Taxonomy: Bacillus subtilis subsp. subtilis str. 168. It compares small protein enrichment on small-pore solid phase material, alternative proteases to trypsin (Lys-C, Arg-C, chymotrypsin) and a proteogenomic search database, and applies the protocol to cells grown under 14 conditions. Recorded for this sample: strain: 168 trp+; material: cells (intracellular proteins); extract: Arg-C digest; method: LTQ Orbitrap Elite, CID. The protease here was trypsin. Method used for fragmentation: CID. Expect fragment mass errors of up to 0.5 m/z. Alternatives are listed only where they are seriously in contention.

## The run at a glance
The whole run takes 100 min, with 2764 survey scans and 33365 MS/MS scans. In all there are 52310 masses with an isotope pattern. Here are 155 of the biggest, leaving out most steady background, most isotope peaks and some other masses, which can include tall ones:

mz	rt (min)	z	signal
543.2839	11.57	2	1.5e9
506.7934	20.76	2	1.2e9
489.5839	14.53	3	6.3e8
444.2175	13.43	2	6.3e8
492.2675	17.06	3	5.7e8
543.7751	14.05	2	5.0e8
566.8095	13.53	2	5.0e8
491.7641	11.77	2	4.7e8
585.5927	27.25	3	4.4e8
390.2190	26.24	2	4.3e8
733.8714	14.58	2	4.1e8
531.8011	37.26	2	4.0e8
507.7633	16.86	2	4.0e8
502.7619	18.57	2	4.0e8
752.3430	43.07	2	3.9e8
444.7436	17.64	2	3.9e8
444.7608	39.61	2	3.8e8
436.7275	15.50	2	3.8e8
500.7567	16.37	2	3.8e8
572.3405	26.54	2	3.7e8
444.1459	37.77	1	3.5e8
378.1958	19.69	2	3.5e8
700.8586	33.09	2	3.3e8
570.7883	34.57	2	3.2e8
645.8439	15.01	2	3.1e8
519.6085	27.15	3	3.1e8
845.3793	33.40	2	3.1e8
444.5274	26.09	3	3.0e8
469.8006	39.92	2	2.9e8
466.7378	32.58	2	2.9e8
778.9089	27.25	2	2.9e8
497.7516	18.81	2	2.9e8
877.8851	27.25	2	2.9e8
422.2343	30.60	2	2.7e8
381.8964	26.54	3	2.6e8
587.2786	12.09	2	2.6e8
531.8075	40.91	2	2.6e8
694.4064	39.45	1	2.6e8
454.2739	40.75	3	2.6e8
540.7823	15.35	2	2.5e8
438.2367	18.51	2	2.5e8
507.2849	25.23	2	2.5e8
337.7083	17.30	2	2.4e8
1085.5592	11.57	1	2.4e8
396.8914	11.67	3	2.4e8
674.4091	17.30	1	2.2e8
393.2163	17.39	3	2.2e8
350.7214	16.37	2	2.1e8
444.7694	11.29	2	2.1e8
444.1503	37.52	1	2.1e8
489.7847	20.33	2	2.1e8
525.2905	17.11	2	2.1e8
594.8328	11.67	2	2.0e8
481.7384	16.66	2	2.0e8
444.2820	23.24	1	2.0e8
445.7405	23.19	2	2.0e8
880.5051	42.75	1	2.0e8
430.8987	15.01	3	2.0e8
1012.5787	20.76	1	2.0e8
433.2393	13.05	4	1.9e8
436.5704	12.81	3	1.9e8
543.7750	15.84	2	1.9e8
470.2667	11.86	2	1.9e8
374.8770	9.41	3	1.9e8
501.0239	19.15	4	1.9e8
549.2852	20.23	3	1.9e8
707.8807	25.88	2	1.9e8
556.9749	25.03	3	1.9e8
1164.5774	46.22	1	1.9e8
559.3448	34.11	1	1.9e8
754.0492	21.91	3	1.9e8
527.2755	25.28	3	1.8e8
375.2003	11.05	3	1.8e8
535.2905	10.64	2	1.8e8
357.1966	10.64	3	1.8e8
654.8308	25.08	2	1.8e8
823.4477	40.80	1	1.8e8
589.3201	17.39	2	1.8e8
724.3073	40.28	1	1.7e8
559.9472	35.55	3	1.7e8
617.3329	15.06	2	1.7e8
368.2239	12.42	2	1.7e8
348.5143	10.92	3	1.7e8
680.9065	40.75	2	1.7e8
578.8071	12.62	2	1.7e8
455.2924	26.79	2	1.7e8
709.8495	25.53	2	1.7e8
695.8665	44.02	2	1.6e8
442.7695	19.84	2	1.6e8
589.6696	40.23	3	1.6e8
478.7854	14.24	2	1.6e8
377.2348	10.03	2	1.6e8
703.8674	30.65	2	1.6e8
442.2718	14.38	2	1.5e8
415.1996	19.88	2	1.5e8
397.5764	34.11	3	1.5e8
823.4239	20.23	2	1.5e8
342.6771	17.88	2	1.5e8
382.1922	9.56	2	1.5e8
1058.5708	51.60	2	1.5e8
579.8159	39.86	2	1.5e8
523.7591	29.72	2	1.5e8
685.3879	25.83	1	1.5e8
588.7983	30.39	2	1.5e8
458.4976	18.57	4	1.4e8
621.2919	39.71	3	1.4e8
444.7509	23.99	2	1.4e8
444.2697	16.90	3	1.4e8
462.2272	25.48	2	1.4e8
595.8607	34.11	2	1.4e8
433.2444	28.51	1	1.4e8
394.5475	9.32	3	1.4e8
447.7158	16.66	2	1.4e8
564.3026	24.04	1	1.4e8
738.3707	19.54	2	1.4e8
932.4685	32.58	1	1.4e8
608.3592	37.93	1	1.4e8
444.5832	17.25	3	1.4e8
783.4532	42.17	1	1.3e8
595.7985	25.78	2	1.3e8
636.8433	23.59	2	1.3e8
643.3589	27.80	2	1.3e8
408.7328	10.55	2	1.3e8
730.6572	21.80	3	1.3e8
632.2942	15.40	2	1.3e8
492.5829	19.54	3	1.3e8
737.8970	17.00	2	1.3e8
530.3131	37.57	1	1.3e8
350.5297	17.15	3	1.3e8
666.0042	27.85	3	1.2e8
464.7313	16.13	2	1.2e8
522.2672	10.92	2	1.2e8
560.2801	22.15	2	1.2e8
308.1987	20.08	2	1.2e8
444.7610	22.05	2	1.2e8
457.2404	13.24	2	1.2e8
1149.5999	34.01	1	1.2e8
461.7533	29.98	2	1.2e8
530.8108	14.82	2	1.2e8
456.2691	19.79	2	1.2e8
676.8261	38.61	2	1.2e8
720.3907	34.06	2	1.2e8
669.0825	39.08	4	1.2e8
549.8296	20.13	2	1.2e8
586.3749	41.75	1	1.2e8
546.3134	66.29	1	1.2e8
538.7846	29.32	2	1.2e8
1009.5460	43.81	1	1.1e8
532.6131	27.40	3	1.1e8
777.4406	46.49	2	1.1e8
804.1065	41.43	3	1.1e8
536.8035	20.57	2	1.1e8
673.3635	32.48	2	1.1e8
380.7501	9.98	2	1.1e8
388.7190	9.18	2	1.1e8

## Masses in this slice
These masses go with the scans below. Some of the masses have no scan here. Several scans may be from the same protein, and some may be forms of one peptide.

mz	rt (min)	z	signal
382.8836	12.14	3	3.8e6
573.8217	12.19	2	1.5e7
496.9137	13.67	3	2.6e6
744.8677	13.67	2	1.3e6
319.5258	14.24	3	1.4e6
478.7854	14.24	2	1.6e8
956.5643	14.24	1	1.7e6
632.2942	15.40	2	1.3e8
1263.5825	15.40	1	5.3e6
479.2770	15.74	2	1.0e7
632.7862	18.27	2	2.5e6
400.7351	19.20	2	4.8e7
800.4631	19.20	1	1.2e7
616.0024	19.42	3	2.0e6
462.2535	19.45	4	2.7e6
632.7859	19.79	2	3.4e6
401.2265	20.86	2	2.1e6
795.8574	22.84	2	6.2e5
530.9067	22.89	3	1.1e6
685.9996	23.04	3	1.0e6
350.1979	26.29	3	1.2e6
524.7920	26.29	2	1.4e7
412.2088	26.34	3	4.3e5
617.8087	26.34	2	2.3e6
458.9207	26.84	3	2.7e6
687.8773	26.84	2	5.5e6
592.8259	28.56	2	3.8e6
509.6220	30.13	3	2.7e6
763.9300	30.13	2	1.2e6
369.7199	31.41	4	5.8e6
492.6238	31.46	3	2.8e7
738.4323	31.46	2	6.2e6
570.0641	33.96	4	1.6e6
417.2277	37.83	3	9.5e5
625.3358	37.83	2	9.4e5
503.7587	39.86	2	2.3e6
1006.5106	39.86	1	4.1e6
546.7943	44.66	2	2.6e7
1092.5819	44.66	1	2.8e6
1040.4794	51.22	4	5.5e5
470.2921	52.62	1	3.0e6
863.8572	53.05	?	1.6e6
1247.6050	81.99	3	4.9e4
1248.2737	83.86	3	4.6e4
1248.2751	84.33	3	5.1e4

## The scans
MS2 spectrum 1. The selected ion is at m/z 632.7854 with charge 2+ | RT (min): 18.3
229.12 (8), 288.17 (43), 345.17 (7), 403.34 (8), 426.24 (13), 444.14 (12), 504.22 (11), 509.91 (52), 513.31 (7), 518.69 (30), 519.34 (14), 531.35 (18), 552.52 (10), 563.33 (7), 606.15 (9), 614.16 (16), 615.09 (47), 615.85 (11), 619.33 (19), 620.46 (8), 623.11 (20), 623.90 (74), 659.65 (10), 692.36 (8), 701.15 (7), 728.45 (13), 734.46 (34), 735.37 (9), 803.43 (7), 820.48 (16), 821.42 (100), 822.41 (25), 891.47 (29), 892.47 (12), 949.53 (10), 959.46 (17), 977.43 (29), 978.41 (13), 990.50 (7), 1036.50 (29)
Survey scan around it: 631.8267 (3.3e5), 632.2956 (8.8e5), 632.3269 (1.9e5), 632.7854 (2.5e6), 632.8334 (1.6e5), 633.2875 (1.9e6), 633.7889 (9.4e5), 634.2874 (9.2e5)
Peak annotations:
ion	m/z
b2	229.12
y2 or a3	288.17
y3	403.34
b4-18	426.24
b4	444.14
y4	504.22
y9-18^2	509.91
b5-18	513.31
y9^2	518.69
b5	531.35
y5	619.33
y5+i	620.46
parent-18^2	623.90
y6	734.46
y6+i	735.37
y7-18	803.43
y7	821.42
y7+i	822.41
y8	949.53
b9-18	959.46
b9	977.43
b9+i	978.41
y9	1036.50
First choice: LN[+0.9840]SQSDDTDIR (confidence 98%)

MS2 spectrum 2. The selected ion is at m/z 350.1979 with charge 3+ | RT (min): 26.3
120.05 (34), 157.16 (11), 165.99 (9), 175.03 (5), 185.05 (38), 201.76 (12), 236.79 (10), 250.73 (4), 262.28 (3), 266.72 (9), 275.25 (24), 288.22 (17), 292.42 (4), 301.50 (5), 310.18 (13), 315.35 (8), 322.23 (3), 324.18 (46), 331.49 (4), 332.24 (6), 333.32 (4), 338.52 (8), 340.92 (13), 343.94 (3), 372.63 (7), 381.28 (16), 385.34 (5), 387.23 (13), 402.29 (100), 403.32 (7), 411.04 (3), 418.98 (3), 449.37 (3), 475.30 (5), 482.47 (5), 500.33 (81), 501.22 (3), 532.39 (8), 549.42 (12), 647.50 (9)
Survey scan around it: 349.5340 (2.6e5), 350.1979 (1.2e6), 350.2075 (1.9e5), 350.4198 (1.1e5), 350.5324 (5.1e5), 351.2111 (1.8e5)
Peak annotations:
ion	m/z
immonium F	120.05
y1-18	157.16
y3^2	201.76
b4^2	250.73
y4^2	275.25
y2	288.22
b5-18^2	315.35
b5^2	324.18
b6^2	381.28
y3-17	385.34
b3	387.23
y3	402.29
y3+i	403.32
b4	500.33
b4+i	501.22
y4	549.42
b5	647.50
First choice: KEELFNLR (confidence 99%)

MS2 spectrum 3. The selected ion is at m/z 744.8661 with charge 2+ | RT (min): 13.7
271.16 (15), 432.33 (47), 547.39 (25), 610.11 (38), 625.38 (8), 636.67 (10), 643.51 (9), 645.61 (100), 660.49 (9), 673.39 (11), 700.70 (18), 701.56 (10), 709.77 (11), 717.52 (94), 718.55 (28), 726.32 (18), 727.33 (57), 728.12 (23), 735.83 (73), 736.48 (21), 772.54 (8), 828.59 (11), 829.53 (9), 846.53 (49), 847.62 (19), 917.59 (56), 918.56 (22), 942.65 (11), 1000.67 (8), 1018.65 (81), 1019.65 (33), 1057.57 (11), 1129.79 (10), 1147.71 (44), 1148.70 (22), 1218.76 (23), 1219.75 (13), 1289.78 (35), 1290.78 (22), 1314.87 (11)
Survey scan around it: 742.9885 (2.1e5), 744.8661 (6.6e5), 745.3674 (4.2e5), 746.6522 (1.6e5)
Peak annotations:
ion	m/z
b3	271.16
y3	432.33
y4	547.39
y11^2	610.11
b7-18	625.38
y12-18^2	636.67
b7	643.51
y12^2	645.61
y5	660.49
y13^2	709.77
y6	717.52
y6+i	718.55
parent-18^2	735.83
b8	772.54
y7-18	828.59
y7	846.53
y7+i	847.62
y8	917.59
y8+i	918.56
b10	942.65
y9-18	1000.67
y9	1018.65
y9+i	1019.65
b11	1057.57
y10	1147.71
y10+i	1148.70
y11	1218.76
y11+i	1219.75
y12	1289.78
y12+i	1290.78
b13	1314.87
First choice: AQAAETAEGIDKER (confidence 99%)

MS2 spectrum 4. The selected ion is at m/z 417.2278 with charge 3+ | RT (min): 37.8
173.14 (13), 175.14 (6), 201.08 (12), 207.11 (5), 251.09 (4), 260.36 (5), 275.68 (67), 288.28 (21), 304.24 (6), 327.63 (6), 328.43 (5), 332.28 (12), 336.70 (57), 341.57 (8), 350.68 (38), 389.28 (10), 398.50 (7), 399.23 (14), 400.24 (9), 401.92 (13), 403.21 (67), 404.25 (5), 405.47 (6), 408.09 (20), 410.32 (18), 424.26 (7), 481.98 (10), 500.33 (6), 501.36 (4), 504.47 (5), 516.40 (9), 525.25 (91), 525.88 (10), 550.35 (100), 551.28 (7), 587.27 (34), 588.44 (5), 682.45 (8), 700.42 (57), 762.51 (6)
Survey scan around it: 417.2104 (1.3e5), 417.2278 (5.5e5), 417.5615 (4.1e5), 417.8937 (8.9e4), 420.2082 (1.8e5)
Compared with scan 2, this peptide measures about 201.09 Da heavier. Recurring here: that scan's y2 and y4^2. Moved by the same mass, divided by the ion's charge: scan 2's b5^2 to 424.26 (b7^2 here), b6^2 to 481.98 (b8^2 here).
Peak annotations:
ion	m/z
a2	173.14
y1	175.14
b2	201.08
y4^2	275.68
y2	288.28
y5^2	332.28
b6^2 or y8^3	350.68
y3	403.21
y3+i	404.25
b7^2	424.26
b8^2	481.98
y8-18^2	516.40
y8^2	525.25
y4	550.35
y4+i	551.28
b5	587.27
b5+i	588.44
b6-18	682.45
b6	700.42
First choice: SLKEELFN[+0.9840]LR (confidence 99%)

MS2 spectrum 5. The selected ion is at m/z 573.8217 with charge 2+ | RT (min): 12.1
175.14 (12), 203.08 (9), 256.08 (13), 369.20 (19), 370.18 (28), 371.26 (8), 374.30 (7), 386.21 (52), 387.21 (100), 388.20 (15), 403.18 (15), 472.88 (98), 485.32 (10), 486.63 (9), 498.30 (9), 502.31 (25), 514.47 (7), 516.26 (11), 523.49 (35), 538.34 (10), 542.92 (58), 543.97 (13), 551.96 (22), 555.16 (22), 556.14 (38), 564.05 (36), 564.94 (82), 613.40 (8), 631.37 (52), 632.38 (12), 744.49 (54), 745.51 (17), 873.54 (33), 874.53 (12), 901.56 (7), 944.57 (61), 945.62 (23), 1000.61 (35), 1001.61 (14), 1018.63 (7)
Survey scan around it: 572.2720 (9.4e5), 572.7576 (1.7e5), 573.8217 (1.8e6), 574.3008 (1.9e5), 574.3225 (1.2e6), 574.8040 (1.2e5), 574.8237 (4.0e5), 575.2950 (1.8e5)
Peak annotations:
ion	m/z
a2	175.14
b2	203.08
b3-18	256.08
y3	374.30
b4	403.18
y8^2	472.88
y4-17	485.32
b5-18	498.30
y4	502.31
y9-18^2	514.47
b5	516.26
y9^2	523.49
parent-18^2	564.94
y5-18	613.40
y5	631.37
y5+i	632.38
y6	744.49
y6+i	745.51
y7	873.54
y7+i	874.53
b8	901.56
y8	944.57
y8+i	945.62
b9	1000.61
b9+i	1001.61
First choice: TTAEIEQKVK (confidence 99%)

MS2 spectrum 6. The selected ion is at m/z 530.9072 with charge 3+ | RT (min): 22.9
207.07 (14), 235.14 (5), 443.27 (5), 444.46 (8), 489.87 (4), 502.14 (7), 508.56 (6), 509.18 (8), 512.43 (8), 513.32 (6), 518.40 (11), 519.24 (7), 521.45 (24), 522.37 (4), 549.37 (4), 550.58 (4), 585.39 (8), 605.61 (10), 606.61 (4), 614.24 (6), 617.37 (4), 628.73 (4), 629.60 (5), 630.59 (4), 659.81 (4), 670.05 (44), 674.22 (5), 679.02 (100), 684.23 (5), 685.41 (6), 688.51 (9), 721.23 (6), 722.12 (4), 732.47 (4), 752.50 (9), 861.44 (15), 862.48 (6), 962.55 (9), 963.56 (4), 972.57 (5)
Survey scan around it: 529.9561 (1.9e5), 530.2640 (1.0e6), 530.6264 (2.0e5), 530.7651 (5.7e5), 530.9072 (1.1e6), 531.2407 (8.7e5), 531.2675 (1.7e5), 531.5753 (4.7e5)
Peak annotations:
ion	m/z
a2	207.07
b2	235.14
y5	585.39
y10-18^2	605.61
y10^2	614.24
b10^2	628.73
y11-18^2	670.05
y11^2	679.02
y6	684.23
y12^2	752.50
y8	962.55
y8+i	963.56
First choice: SFEQHYDVSYTSK (confidence 99%)

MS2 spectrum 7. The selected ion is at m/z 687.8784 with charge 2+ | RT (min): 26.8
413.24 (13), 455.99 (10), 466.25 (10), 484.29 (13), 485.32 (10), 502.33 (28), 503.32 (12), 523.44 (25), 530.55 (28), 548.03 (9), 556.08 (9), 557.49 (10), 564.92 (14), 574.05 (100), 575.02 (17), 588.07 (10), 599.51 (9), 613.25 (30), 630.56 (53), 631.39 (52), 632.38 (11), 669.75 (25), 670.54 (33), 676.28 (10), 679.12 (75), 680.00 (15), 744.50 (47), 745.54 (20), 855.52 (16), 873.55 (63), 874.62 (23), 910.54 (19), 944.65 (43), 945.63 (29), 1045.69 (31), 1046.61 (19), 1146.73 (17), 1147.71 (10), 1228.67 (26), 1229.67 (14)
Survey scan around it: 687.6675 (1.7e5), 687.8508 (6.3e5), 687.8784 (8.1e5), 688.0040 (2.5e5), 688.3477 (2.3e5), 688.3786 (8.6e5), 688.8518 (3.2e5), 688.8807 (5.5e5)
Relative to scan 5, this peptide measures about 228.11 Da heavier. Recurring here: that scan's y6, y7, y8 and y9^2. Moved by the same mass: scan 5's b9 to 1228.67 (b11 here).
Peak annotations:
ion	m/z
b4-18	413.24
b5-18	484.29
b5 or y4	502.33
y9^2	523.44
y10^2	574.05
y11^2	630.56
parent-18^2	679.12
y6	744.50
y6+i	745.54
b8-18	855.52
y7	873.55
y7+i	874.62
y8	944.65
y8+i	945.63
y9	1045.69
y9+i	1046.61
y10	1146.73
y10+i	1147.71
b11	1228.67
b11+i	1229.67
First choice: DLTTAEIEQKVK (confidence 99%)

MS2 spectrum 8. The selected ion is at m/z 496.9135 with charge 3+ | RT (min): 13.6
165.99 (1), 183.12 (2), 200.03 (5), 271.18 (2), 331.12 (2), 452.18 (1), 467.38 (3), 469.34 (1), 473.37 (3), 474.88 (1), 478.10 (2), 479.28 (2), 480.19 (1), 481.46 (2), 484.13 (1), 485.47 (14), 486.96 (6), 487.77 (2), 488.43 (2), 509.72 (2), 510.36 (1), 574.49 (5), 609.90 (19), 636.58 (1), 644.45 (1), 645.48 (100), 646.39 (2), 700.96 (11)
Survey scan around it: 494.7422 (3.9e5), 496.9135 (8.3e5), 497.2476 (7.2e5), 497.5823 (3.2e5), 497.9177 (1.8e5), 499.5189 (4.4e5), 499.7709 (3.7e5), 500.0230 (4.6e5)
Same neutral mass as scan 3, at another charge and at about the same time. Shared peaks include scan 3's b3, y11^2 and y12^2.
Peak annotations:
ion	m/z
b2-17	183.12
b2	200.03
b3	271.18
y13^3	473.37
y10^2	574.49
y11^2	609.90
y12^2	645.48
First choice: AQAAETAEGIDKER (confidence 90%)

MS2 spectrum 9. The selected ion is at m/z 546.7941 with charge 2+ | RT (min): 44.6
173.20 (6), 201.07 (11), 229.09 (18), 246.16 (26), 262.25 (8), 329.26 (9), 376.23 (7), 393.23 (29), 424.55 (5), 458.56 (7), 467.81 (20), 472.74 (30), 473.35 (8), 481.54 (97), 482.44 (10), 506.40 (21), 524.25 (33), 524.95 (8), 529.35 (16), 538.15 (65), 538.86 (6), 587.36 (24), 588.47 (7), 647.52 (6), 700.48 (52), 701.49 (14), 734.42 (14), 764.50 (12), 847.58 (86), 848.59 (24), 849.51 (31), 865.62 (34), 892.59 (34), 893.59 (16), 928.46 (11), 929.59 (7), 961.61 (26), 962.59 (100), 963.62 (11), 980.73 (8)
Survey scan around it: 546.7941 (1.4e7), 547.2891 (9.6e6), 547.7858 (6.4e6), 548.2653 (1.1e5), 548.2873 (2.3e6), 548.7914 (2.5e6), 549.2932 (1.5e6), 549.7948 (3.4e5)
Compared with scan 4, this peptide measures about 157.09 Da lighter. The peaks in common include scan 4's b2, b5, b6, b7^2 and b8^2. Moved by the same mass: scan 4's y3 to 246.16 (y2 here), y4 to 393.23 (y3 here).
Peak annotations:
ion	m/z
a2	173.20
b2	201.07
y2	246.16
b3	329.26
y3-17	376.23
y3	393.23
b7^2	424.55
b8^2	481.54
y4	506.40
parent-18^2	538.15
b5	587.36
b5+i	588.47
b6	700.48
b6+i	701.49
y6	764.50
b7	847.58
b7+i	848.59
y7	892.59
y7+i	893.59
b8	961.61
First choice: SLKEELFNL (confidence 99%)

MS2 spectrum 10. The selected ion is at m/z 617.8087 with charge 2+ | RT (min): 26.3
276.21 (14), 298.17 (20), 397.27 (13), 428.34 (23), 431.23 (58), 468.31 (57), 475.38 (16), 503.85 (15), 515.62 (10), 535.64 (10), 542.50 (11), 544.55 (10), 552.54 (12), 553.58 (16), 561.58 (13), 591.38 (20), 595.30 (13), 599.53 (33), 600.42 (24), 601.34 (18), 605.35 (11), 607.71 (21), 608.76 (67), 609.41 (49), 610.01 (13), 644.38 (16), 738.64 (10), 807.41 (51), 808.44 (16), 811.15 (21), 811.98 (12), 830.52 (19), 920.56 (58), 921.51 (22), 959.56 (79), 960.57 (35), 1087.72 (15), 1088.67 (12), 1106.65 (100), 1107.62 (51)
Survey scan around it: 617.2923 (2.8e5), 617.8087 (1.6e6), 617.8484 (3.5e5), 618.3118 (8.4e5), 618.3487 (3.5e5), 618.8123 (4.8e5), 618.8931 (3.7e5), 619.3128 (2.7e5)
Peak annotations:
ion	m/z
y2	276.21
b2-17	298.17
b3	428.34
b8^2	544.55
y4	591.38
parent-18^2	608.76
b5	644.38
y6	807.41
y6+i	808.44
b6	830.52
y7	920.56
y7+i	921.51
b7	959.56
b7+i	960.57
b8	1087.72
b8+i	1088.67
y8	1106.65
y8+i	1107.62
First choice: KWISEWEKE (confidence 99%)

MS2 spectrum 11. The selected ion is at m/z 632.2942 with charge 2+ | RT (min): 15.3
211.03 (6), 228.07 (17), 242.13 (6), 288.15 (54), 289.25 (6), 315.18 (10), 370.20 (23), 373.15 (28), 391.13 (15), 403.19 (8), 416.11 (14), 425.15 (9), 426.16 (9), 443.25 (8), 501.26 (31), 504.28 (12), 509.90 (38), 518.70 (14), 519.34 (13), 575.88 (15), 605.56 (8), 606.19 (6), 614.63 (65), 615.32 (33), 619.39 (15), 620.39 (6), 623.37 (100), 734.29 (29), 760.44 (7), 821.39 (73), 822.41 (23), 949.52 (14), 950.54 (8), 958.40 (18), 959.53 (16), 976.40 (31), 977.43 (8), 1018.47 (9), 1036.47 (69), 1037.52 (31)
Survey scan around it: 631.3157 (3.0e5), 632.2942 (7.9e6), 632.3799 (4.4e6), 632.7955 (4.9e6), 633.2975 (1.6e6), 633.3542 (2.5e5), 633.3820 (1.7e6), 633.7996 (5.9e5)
Relative to scan 1, the neutral mass is about 0.98 Da lighter. Recurring here: scan 1's y3, y4, y5, y6, y7, y8, y9 and y9^2.
Peak annotations:
ion	m/z
b2-17	211.03
b2	228.07
y2	288.15
b3	315.18
y3	403.19
b4-18	425.15
b4-17	426.16
b4	443.25
y4	504.28
y9-18^2	509.90
y9^2	518.70
y10^2	575.88
y5	619.39
y5+i	620.39
parent-18^2	623.37
y6	734.29
b7	760.44
y7	821.39
y7+i	822.41
y8	949.52
y8+i	950.54
b9-18	958.40
b9	976.40
b9+i	977.43
y9-18	1018.47
y9	1036.47
y9+i	1037.52
First choice: LNSQSDDTDIR (confidence 99%)

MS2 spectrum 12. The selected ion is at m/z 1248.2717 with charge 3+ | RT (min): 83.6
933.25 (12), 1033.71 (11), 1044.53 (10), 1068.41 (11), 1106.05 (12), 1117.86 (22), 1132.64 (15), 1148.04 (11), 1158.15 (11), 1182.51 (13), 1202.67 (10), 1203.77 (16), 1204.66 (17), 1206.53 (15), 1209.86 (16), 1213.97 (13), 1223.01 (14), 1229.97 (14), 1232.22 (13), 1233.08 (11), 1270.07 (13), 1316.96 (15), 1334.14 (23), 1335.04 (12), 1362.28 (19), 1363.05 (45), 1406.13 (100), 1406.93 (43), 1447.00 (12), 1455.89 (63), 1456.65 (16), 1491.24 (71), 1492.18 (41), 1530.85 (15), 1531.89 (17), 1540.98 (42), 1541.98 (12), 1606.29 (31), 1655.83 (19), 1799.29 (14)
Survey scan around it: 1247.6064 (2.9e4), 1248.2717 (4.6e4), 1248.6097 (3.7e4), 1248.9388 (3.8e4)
Peak annotations:
ion	m/z
y18-18^2 or y9	933.25
b21^2	1106.05
b12	1132.64
y22^2	1182.51
y12	1204.66
y35^3	1209.86
y23^2	1232.22
b24^2	1270.07
y25^2	1334.14
y26^2	1363.05
y27^2	1406.13
y28-18^2	1447.00
y28^2	1455.89
y29^2	1491.24
y15	1531.89
y30^2	1540.98
y31^2	1606.29
b32^2	1655.83
First choice: DGQTEMVAVSGGFVEVRPDHVTILAQ[+0.9840]AAETAEGIDK with an M+1 precursor (confidence 40%) or DGQ[+0.9840]TEMVAVSGGFVEVRPDHVTILAQ[+0.9840]AAETAEGIDK (confidence 40%) or other (confidence 20%)
Deamidation and a 13C precursor both add about 1 Da.

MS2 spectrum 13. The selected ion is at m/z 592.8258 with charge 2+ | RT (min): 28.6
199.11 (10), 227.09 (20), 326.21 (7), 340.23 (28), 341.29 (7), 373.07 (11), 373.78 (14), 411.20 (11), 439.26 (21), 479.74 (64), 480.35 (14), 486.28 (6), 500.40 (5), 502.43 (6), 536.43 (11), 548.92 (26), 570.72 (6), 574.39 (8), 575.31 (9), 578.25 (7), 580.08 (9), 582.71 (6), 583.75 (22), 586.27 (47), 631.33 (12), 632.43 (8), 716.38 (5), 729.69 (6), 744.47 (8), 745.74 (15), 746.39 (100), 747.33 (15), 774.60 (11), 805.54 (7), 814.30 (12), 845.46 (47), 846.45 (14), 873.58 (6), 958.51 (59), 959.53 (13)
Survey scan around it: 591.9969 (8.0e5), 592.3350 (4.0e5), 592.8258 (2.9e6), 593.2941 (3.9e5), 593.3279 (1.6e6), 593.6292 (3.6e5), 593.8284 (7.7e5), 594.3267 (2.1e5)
Peak annotations:
ion	m/z
a2	199.11
b2	227.09
b3	340.23
y6^2	373.78
a4	411.20
b4	439.26
y8^2	479.74
y9^2	536.43
parent-18^2	583.75
y5	586.27
y6	746.39
y6+i	747.33
y7	845.46
y7+i	846.45
y8	958.51
y8+i	959.53
First choice: IILVC[+57.0215]PQGER (confidence 99%)

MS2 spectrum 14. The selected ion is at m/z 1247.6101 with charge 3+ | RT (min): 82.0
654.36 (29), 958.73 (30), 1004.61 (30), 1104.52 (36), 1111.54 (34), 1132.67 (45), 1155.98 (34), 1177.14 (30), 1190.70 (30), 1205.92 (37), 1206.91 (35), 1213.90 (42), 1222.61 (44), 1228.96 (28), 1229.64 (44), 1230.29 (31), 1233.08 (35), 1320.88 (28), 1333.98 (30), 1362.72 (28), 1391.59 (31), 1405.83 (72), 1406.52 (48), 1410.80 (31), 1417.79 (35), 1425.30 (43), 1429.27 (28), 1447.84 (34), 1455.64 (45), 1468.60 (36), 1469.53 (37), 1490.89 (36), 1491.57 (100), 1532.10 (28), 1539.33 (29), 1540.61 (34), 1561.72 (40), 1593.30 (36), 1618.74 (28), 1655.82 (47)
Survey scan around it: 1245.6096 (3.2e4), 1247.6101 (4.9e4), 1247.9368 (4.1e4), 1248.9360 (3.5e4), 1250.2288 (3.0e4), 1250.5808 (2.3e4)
Peak annotations:
ion	m/z
y19-18^3	654.36
y10	1004.61
y11	1132.67
y25^2	1333.98
y27^2	1405.83
y28^2	1455.64
y29^2	1490.89
y30^2	1540.61
First choice: DGQTEMVAVSGGFVEVRPDHVTILAQAAETAEGIDK (confidence 60%) or other (confidence 40%)

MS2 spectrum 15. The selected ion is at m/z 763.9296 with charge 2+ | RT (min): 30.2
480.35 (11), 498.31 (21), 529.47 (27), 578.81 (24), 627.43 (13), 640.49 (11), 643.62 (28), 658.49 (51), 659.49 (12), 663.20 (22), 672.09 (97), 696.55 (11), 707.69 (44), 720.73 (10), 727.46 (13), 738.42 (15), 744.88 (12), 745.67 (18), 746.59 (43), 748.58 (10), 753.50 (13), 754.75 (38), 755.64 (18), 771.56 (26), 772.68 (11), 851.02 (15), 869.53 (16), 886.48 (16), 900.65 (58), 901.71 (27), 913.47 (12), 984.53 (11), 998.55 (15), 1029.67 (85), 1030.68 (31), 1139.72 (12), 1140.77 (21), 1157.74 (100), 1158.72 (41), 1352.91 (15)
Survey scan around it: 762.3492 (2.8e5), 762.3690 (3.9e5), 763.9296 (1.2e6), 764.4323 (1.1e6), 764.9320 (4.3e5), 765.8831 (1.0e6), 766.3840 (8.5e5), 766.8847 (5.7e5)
Peak annotations:
ion	m/z
b5-18	480.35
b5	498.31
y4	529.47
b6	627.43
y5-18	640.49
y10^2	643.62
y5	658.49
y5+i	659.49
y11^2	672.09
y12^2	707.69
b7-18	738.42
parent-18^2	754.75
y6	771.56
y6+i	772.68
b8	869.53
y7	900.65
y7+i	901.71
b9	998.55
y8	1029.67
y8+i	1030.68
y9-18	1139.72
y9-17	1140.77
y9	1157.74
y9+i	1158.72
b12	1352.91
First choice: LAGKQEEIEQLIR (confidence 99%)

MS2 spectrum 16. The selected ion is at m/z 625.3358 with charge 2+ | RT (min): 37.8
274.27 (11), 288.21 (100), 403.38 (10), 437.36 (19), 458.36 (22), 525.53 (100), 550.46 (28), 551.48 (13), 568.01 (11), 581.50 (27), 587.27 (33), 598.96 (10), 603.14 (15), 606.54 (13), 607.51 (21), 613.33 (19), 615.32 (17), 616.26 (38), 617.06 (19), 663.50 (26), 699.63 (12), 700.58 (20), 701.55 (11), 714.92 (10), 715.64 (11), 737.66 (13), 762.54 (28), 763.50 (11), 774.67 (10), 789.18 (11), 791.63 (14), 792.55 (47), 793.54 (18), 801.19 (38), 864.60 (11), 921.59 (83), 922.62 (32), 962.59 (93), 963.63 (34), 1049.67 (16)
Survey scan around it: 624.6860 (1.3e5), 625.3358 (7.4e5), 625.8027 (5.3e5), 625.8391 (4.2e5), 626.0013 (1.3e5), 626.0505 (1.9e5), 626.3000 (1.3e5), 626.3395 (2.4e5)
Same neutral mass as scan 4, at another charge and at about the same time. Shared peaks include that scan's b5, b6, y2, y3, y4 and y8^2.
Peak annotations:
ion	m/z
y2	288.21
y3	403.38
b4	458.36
y8^2	525.53
y4	550.46
y4+i	551.48
b5	587.27
parent-18^2	616.26
y5	663.50
b6	700.58
b6+i	701.55
y6	792.55
y6+i	793.54
y7	921.59
y7+i	922.62
b8	962.59
b8+i	963.63
y8	1049.67
First choice: SLKEELFN[+0.9840]LR (confidence 99%)

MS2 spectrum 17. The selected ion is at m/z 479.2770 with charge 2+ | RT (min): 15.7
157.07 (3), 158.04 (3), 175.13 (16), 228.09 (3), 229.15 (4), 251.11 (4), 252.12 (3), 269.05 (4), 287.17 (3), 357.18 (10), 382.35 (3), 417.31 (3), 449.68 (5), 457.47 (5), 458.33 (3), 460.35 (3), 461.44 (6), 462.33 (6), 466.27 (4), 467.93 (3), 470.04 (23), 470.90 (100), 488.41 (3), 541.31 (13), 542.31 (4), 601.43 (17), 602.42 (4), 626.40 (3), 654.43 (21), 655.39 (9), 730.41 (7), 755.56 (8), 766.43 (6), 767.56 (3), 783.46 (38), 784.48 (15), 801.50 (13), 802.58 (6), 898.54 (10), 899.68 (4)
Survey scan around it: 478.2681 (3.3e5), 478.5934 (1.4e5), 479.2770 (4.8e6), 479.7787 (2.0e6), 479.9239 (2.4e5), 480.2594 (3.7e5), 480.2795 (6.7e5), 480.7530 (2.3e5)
Peak annotations:
ion	m/z
y1-18	157.07
y1	175.13
b2	228.09
y2-17	287.17
b3	357.18
y3	417.31
parent-18^2	470.04
y4	488.41
b5	541.31
b5+i	542.31
y5	601.43
y5+i	602.42
a6	626.40
b6	654.43
b6+i	655.39
y6	730.41
b7-17	766.43
b7-17+i	767.56
b7	783.46
b7+i	784.48
y7	801.50
y7+i	802.58
First choice: RAELALQ[+0.9840]R (confidence 99%)

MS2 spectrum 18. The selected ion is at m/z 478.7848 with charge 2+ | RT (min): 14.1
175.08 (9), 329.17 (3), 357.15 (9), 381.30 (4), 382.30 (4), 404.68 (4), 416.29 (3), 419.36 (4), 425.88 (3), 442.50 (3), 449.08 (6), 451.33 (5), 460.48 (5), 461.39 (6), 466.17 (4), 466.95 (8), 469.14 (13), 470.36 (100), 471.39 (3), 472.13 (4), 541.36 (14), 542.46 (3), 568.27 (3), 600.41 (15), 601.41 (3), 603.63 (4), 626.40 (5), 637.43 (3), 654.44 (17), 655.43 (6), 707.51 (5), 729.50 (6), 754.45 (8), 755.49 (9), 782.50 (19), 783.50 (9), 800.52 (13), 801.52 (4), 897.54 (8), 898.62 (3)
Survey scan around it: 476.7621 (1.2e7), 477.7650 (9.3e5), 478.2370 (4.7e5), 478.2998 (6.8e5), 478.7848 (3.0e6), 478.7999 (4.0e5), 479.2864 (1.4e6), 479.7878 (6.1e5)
Against scan 17, the neutral mass is about 0.98 Da lighter. Shared peaks include that scan's b3, b5, b6 and y1.
Peak annotations:
ion	m/z
y1	175.08
a3	329.17
b3	357.15
y3	416.29
b5	541.36
b5+i	542.46
y5	600.41
y5+i	601.41
a6	626.40
b6-17	637.43
b6	654.44
b6+i	655.43
y6	729.50
b7	782.50
y7	800.52
y7+i	801.52
First choice: RAELALQR (confidence 99%)

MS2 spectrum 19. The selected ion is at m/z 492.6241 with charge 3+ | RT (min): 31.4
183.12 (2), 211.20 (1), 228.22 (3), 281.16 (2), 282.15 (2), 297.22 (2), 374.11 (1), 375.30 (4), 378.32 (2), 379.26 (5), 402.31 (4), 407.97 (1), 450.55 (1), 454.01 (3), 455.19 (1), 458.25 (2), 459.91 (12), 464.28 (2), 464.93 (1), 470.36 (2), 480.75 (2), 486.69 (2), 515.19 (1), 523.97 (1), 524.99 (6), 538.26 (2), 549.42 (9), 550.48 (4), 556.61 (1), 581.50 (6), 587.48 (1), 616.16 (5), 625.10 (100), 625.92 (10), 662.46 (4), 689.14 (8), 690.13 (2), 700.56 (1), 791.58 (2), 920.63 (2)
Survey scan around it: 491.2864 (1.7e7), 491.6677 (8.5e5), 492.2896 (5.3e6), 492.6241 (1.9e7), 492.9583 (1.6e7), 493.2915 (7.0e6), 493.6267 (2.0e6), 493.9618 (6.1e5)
Peak annotations:
ion	m/z
b2	228.22
y3	402.31
y11^3	459.91
y8^2	524.99
y4	549.42
y4+i	550.48
y9^2	581.50
y10-18^2	616.16
y10^2	625.10
y5	662.46
y11^2	689.14
y7	920.63
First choice: VKSLKEELFNLR (confidence 99%)

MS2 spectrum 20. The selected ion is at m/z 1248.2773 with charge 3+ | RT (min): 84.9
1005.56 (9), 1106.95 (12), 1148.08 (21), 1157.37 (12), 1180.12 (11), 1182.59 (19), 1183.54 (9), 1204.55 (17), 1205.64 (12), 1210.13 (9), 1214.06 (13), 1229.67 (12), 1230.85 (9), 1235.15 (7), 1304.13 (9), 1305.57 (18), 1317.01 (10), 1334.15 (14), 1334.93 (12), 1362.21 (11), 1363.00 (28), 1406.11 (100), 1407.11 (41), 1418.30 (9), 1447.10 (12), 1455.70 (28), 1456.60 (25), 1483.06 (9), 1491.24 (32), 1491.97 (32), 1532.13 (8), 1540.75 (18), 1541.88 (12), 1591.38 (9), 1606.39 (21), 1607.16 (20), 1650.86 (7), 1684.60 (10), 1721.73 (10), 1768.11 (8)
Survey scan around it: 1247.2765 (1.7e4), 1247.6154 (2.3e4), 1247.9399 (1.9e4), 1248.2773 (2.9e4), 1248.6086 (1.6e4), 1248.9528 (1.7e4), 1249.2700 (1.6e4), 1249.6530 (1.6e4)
Peak annotations:
ion	m/z
y22^2	1182.59
y12	1204.55
y12+i	1205.64
y24^2 or b25^2	1305.57
y25^2	1334.15
y26^2	1363.00
y27^2	1406.11
y28^2	1455.70
y29^2	1491.24
y30^2	1540.75
b31^2	1591.38
y31^2	1606.39
b33^2	1684.60
y33^2	1721.73
y17	1768.11
First choice: DGQTEMVAVSGGFVEVRPDHVTILAQ[+0.9840]AAETAEGIDK with an M+1 precursor (confidence 50%) or DGQ[+0.9840]TEMVAVSGGFVEVRPDHVTILAQ[+0.9840]AAETAEGIDK (confidence 35%) or other (confidence 15%)
Deamidation and a 13C precursor both add about 1 Da.

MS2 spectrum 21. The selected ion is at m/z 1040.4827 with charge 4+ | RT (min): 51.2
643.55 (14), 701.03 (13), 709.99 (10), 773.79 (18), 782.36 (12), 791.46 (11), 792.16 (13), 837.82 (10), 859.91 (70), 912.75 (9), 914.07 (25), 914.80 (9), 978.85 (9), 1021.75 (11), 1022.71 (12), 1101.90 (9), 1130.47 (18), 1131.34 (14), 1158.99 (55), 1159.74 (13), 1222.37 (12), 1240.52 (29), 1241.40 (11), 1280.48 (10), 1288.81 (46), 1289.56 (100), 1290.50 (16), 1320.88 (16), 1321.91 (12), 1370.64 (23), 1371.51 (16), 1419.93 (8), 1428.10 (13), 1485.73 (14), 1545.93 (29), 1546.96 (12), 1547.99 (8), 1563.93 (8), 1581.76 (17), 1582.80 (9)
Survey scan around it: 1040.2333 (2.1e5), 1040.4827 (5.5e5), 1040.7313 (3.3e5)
Peak annotations:
ion	m/z
b12^2	709.99
y25^3	859.91
b17^2	978.85
y23^2	1158.99
y34^3	1222.37
y25-18^2	1280.48
y25^2 or y36^3	1289.56
y12	1320.88
y12+i	1321.91
y26^2	1370.64
b26^2	1419.93
y28^2	1485.73
b13-18	1563.93
b13	1581.76
b13+i	1582.80
First choice: EYSDNKHNTVDDYPYGGGAGMVLKPQ[+0.9840]PVFDAVEDLTSK with an M+1 precursor (confidence 40%) or EYSDNKHN[+0.9840]TVDDYPYGGGAGMVLKPQ[+0.9840]PVFDAVEDLTSK (confidence 20%) or EYSDN[+0.9840]KHNTVDDYPYGGGAGMVLKPQ[+0.9840]PVFDAVEDLTSK (confidence 20%) or other (confidence 20%)

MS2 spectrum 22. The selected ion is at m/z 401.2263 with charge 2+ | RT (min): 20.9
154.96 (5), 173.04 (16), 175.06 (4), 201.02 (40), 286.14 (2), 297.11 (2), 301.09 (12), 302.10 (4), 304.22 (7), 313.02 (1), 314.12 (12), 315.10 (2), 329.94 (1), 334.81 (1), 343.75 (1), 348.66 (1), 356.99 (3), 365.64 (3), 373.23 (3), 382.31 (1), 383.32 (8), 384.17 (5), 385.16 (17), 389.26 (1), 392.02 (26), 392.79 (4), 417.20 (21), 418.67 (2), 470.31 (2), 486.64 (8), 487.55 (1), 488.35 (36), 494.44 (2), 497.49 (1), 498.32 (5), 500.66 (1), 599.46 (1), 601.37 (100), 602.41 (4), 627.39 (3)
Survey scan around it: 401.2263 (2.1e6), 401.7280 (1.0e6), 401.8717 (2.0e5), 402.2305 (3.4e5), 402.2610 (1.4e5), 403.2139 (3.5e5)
Against scan 17, this peptide measures about 156.10 Da lighter. Recurring here: that scan's y1, y3, y4 and y5. Shifted by that mass: scan 17's b3 to 201.02 (b2 here), b5 to 385.16 (b4 here), b6 to 498.32 (b5 here), b7 to 627.39 (b6 here).
Peak annotations:
ion	m/z
a2	173.04
y1	175.06
b2	201.02
y5^2	301.09
y2	304.22
b3	314.12
y6^2	365.64
b4	385.16
parent-18^2	392.02
y3	417.20
y4	488.35
b5	498.32
y5	601.37
y5+i	602.41
b6	627.39
First choice: AELALQ[+0.9840]R (confidence 99%)

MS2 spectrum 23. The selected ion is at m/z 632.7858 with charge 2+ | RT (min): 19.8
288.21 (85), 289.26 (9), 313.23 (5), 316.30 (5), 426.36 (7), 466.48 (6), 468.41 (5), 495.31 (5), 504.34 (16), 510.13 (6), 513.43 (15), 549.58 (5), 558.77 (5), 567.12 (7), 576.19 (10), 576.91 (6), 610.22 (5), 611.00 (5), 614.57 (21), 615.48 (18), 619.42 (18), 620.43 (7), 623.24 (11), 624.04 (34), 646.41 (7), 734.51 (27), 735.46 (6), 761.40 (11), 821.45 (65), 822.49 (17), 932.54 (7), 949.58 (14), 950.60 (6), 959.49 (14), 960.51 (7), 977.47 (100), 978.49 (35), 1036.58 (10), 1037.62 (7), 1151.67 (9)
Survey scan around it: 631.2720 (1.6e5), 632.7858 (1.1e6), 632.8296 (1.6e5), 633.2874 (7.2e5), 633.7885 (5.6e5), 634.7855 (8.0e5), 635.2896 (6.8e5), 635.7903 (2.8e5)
Same precursor as scan 1. The peaks in common include that scan's b9, y4, y5, y6, y7, y8 and y9.
Peak annotations:
ion	m/z
a3 or y2	288.21
b3	316.30
b4-18	426.36
y8-18^2	466.48
y4	504.34
b5-18	513.43
y5	619.42
y5+i	620.43
parent-18^2	624.04
b6	646.41
y6	734.51
y6+i	735.46
b7	761.40
y7	821.45
y7+i	822.49
y8-17	932.54
y8	949.58
y8+i	950.60
b9-18	959.49
b9	977.47
b9+i	978.49
y9	1036.58
y9+i	1037.62
y10	1151.67
First choice: LN[+0.9840]SQSDDTDIR (confidence 90%) or LNSQ[+0.9840]SDDTDIR (confidence 5%)
The peaks do not settle the modification site.

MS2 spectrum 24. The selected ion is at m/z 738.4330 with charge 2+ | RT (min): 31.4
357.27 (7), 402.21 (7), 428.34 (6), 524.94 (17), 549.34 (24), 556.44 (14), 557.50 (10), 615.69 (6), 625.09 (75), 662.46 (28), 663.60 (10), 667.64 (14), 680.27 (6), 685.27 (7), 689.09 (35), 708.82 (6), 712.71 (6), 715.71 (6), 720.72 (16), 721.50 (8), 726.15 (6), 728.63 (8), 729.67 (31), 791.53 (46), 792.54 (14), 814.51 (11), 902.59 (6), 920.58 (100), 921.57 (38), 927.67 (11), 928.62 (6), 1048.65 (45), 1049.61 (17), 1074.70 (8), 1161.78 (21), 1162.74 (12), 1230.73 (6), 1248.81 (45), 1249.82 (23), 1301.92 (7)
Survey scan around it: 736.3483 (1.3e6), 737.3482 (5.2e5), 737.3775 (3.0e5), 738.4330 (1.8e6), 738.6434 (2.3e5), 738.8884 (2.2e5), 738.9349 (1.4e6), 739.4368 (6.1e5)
The same neutral mass as scan 19, in a different charge state and at about the same time. Recurring here: that scan's y3, y4, y5, y7, y8^2, y10^2 and y11^2.
Peak annotations:
ion	m/z
y3	402.21
b4	428.34
y8^2	524.94
y4	549.34
b5	556.44
y10^2	625.09
y5	662.46
y5+i	663.60
y11^2	689.09
parent-18^2	729.67
y6	791.53
y6+i	792.54
b7	814.51
y7-18	902.59
y7	920.58
y7+i	921.57
b8	927.67
b8+i	928.62
y8	1048.65
y8+i	1049.61
b9	1074.70
y9	1161.78
y9+i	1162.74
y10-18	1230.73
y10	1248.81
y10+i	1249.82
b11	1301.92
First choice: VKSLKEELFNLR (confidence 99%)

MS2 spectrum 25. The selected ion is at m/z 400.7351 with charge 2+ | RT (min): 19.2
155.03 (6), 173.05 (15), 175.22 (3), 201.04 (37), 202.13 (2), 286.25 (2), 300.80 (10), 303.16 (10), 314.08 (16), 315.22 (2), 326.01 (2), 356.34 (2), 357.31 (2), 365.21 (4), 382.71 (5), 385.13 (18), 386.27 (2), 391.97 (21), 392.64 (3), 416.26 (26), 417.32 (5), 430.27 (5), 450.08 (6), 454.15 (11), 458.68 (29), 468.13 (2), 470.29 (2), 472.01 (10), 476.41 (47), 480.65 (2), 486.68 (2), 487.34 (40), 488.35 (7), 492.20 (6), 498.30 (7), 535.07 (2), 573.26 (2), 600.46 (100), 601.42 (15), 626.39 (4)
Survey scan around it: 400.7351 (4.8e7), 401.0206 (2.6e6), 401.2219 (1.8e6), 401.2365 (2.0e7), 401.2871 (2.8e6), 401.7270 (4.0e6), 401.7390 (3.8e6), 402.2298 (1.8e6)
Against scan 22, the neutral mass is about 0.98 Da lighter. Recurring here: that scan's b2, b3, b4, b5, y1, y5^2 and y6^2.
Peak annotations:
ion	m/z
a2	173.05
y1	175.22
b2	201.04
y5^2	300.80
y2	303.16
b3	314.08
y6^2	365.21
b4	385.13
b4+i	386.27
parent-18^2	391.97
y3	416.26
y3+i	417.32
y4	487.34
y4+i	488.35
b5	498.30
y5	600.46
y5+i	601.42
b6	626.39
First choice: AELALQR (confidence 99%)

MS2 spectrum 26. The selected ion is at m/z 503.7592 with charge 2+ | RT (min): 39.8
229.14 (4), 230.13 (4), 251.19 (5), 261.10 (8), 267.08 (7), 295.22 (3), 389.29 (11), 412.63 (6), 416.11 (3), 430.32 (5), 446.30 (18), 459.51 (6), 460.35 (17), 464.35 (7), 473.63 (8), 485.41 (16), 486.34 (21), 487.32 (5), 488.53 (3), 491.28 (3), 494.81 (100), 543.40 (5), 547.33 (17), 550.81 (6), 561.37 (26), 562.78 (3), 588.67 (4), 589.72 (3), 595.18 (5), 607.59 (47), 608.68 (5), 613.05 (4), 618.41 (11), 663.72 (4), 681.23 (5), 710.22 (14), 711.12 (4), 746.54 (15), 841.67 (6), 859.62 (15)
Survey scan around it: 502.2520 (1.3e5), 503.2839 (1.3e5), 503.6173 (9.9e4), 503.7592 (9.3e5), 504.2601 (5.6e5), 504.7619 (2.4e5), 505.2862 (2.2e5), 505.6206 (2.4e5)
Peak annotations:
ion	m/z
y2	261.10
y3 or b3	389.29
y4	446.30
b4	460.35
parent-18^2	494.81
b5-18	543.40
y5	547.33
b5	561.37
y6 or b6	618.41
b7	746.54
y8 or b8	859.62
First choice: FQLATGQLE (confidence 99%)

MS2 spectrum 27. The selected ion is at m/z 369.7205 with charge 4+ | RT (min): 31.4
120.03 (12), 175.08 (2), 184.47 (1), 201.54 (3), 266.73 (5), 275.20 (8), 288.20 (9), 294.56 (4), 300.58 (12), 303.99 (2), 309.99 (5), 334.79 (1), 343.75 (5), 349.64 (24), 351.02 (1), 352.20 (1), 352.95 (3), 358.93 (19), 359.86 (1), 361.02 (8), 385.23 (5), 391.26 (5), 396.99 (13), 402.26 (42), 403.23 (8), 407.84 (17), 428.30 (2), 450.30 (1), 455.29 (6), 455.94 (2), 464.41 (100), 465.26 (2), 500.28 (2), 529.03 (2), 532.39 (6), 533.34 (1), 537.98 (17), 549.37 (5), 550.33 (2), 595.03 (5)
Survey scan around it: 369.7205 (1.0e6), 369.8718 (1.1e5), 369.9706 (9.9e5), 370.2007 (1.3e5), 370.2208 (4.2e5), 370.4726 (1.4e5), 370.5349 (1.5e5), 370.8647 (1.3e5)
Relative to scan 2, the neutral mass is about 427.28 Da heavier. Shared peaks include that scan's y2, y3, y4 and y4^2. Moved by the same mass, divided by the ion's charge: scan 2's b4^2 to 464.41 (b8^2 here), b5^2 to 537.98 (b9^2 here), b6^2 to 595.03 (b10^2 here).
Peak annotations:
ion	m/z
immonium F	120.03
y1	175.08
y4^2	275.20
y2	288.20
b9^3	358.93
y3-17	385.23
y3	402.26
y3+i	403.23
b7^2	407.84
b8^2	464.41
y4-17	532.39
y4-17+i	533.34
b9^2	537.98
y4	549.37
y4+i	550.33
b10^2	595.03
First choice: VKSLKEELFNLR (confidence 99%)

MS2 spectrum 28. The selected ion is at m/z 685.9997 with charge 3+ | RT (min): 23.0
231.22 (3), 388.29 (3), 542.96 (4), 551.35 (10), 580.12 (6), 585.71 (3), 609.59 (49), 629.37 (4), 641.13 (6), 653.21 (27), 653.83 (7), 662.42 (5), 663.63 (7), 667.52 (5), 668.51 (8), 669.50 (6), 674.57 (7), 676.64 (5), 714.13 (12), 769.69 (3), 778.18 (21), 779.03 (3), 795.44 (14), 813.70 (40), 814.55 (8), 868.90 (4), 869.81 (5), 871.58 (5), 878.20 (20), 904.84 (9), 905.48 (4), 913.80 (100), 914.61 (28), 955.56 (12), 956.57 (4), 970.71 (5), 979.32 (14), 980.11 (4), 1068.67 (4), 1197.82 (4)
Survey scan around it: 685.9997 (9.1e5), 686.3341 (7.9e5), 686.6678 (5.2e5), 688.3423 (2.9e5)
Peak annotations:
ion	m/z
b2	231.22
y3	388.29
y4	551.35
y15^3	609.59
y16^3	653.21
y5-18	662.42
y10^2	663.63
y11^2	714.13
y12^2	778.18
y6	795.44
y13^2	813.70
y14^2	878.20
y15-18^2 or y15-17^2	904.84
y15^2	913.80
y7	955.56
y7+i	956.57
y16^2	979.32
y8	1068.67
First choice: VMAEAKTKELC[+57.0215]DEYVNR (confidence 99%)

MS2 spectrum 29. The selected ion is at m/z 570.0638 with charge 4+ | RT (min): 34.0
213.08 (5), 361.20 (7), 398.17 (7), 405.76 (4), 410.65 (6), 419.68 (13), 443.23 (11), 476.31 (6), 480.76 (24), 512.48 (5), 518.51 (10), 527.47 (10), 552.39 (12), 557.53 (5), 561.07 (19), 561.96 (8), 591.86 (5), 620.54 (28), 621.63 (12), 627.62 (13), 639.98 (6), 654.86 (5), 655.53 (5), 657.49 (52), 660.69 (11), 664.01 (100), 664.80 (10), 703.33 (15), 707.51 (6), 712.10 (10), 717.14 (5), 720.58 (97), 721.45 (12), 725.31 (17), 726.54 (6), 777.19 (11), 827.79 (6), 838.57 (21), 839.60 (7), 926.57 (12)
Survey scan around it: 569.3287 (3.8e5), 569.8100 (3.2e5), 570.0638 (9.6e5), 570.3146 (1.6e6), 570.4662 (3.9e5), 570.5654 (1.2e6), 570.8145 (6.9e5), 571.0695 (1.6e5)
Peak annotations:
ion	m/z
y2	361.20
b4	398.17
b8^2	419.68
b9^2	476.31
y12^3	480.76
y13^3	518.51
y9^2	591.86
y10^2	620.54
y16^3	627.62
y17^3	660.69
y11^2	664.01
y18^3	703.33
y12^2	720.58
b7	725.31
y13^2	777.19
b8	838.57
b8+i	839.60
First choice: GLKVPETLLSGNHAKIEEWR (confidence 99%)

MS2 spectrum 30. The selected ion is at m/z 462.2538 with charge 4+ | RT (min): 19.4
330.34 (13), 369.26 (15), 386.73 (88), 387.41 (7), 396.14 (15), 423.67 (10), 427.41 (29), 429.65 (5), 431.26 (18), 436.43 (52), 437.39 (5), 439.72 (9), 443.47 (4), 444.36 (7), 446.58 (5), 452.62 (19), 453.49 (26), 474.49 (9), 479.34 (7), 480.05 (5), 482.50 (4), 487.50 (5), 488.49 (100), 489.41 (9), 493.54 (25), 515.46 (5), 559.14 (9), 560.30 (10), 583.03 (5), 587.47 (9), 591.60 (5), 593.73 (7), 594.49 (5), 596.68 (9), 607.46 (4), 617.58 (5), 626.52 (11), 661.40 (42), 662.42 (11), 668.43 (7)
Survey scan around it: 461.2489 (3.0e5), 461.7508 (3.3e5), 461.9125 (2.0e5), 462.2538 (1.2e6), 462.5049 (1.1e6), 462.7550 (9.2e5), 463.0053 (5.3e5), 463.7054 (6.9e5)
Peak annotations:
ion	m/z
b3	369.26
b10^3	396.14
y3	431.26
y7^2	436.43
b4	482.50
b8^2	488.49
y12^3	493.54
y4	560.30
y10^2	626.52
y5	661.40
y5+i	662.42
First choice: RPDLLKDHPLTEQQR (confidence 99%)

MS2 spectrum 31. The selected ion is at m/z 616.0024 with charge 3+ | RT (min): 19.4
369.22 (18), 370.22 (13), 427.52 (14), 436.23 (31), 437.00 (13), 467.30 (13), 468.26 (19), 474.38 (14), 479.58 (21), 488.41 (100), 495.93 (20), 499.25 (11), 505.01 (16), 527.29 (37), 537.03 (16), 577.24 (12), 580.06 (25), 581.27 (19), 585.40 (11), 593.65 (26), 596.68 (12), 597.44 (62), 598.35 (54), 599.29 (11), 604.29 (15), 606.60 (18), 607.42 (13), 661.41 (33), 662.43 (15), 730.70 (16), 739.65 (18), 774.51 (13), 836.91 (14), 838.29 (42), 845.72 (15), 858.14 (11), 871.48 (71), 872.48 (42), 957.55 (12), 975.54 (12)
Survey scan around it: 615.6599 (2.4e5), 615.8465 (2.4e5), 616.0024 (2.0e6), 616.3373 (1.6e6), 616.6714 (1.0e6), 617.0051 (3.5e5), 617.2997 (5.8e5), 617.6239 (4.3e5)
Same neutral mass as scan 30, at another charge and at about the same time. The peaks in common include that scan's b3, b8^2, y5 and y7^2.
Peak annotations:
ion	m/z
b3	369.22
y7^2	436.23
b8^2	488.41
y8^2	505.01
b9^2	537.03
b10^2	593.65
y5	661.41
y5+i	662.43
y12^2	739.65
y6	774.51
b7	838.29
y14^2	845.72
y7	871.48
y7+i	872.48
b8-18	957.55
b8	975.54
First choice: RPDLLKDHPLTEQQR (confidence 99%)

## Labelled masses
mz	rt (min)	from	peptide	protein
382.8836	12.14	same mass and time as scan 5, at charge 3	TTAEIEQKVK	rpmC
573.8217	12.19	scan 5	TTAEIEQKVK	rpmC
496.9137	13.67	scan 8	AQAAETAEGIDKER	atpC
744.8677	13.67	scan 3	AQAAETAEGIDKER	atpC
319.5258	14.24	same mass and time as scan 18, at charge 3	RAELALQR	atpC
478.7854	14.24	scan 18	RAELALQR	atpC
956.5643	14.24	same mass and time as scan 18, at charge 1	RAELALQR	atpC
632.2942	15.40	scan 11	LNSQSDDTDIR	atpC
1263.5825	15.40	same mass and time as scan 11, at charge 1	LNSQSDDTDIR	atpC
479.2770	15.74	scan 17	RAELALQ[+0.9840]R	atpC
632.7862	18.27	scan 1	LN[+0.9840]SQSDDTDIR	atpC
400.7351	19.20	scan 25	AELALQR	atpC
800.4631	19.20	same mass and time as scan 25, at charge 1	AELALQR	atpC
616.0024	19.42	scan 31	RPDLLKDHPLTEQQR	trmD
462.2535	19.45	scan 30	RPDLLKDHPLTEQQR	trmD
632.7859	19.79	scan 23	LN[+0.9840]SQSDDTDIR (site uncertain)	atpC
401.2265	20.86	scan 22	AELALQ[+0.9840]R	atpC
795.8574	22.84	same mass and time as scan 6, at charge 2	SFEQHYDVSYTSK	yvzF
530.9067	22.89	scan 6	SFEQHYDVSYTSK	yvzF
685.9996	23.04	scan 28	VMAEAKTKELC[+57.0215]DEYVNR	glmM
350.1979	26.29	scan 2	KEELFNLR	rpmC
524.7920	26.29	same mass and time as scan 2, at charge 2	KEELFNLR	rpmC
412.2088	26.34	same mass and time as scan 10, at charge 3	KWISEWEKE	trmD
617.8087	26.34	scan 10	KWISEWEKE	trmD
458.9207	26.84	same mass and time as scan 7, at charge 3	DLTTAEIEQKVK	rpmC
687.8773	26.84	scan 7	DLTTAEIEQKVK	rpmC
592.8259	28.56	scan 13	IILVC[+57.0215]PQGER	trmD
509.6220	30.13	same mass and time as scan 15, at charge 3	LAGKQEEIEQLIR	yvzF
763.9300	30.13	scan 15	LAGKQEEIEQLIR	yvzF
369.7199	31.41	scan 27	VKSLKEELFNLR	rpmC
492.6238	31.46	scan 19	VKSLKEELFNLR	rpmC
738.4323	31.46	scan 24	VKSLKEELFNLR	rpmC
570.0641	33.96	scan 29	GLKVPETLLSGNHAKIEEWR	trmD
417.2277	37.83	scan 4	SLKEELFN[+0.9840]LR	rpmC
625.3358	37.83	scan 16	SLKEELFN[+0.9840]LR	rpmC
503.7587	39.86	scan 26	FQLATGQLE	rpmC
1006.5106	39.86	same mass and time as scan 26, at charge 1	FQLATGQLE	rpmC
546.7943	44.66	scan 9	SLKEELFNL	rpmC
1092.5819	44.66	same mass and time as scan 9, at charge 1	SLKEELFNL	rpmC
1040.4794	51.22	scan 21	EYSDNKHNTVDDYPYGGGAGMVLKPQ[+0.9840]PVFDAVEDLTSK with an M+1 precursor (modification uncertain)	trmD
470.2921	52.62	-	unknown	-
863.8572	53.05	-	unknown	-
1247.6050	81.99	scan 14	DGQTEMVAVSGGFVEVRPDHVTILAQAAETAEGIDK (uncertain)	atpC, if the peptide is right
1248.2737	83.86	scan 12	DGQTEMVAVSGGFVEVRPDHVTILAQ[+0.9840]AAETAEGIDK with an M+1 precursor (uncertain)	atpC
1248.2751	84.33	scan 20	DGQTEMVAVSGGFVEVRPDHVTILAQ[+0.9840]AAETAEGIDK with an M+1 precursor (uncertain)	atpC

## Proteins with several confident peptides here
- Scans 1, 3, 8, 11, 12, 17, 18, 20, 22, 23 and 25: 5 peptides of ATP synthase epsilon chain (atpC, P37812). These scans cover residues 55-92 and 104-122 of its 132 residues. Scan 14 may belong here too.
- Scans 2, 4, 5, 7, 9, 16, 19, 24, 26 and 27: 7 peptides of Large ribosomal subunit protein uL29 (rpmC, P12873). These scans cover residues 8-38 of its 66 residues.
- Scans 6 and 15: 2 peptides of Uncharacterized protein YvzF (yvzF, C0H3R3). These scans cover residues 6-31 of its 61 residues.
- Scans 10, 13, 21, 29, 30 and 31: 5 peptides of tRNA (guanine-N(1)-)-methyltransferase (trmD, O31741). These scans cover residues 40-77, 84-93, 189-208 and 220-243 of its 243 residues.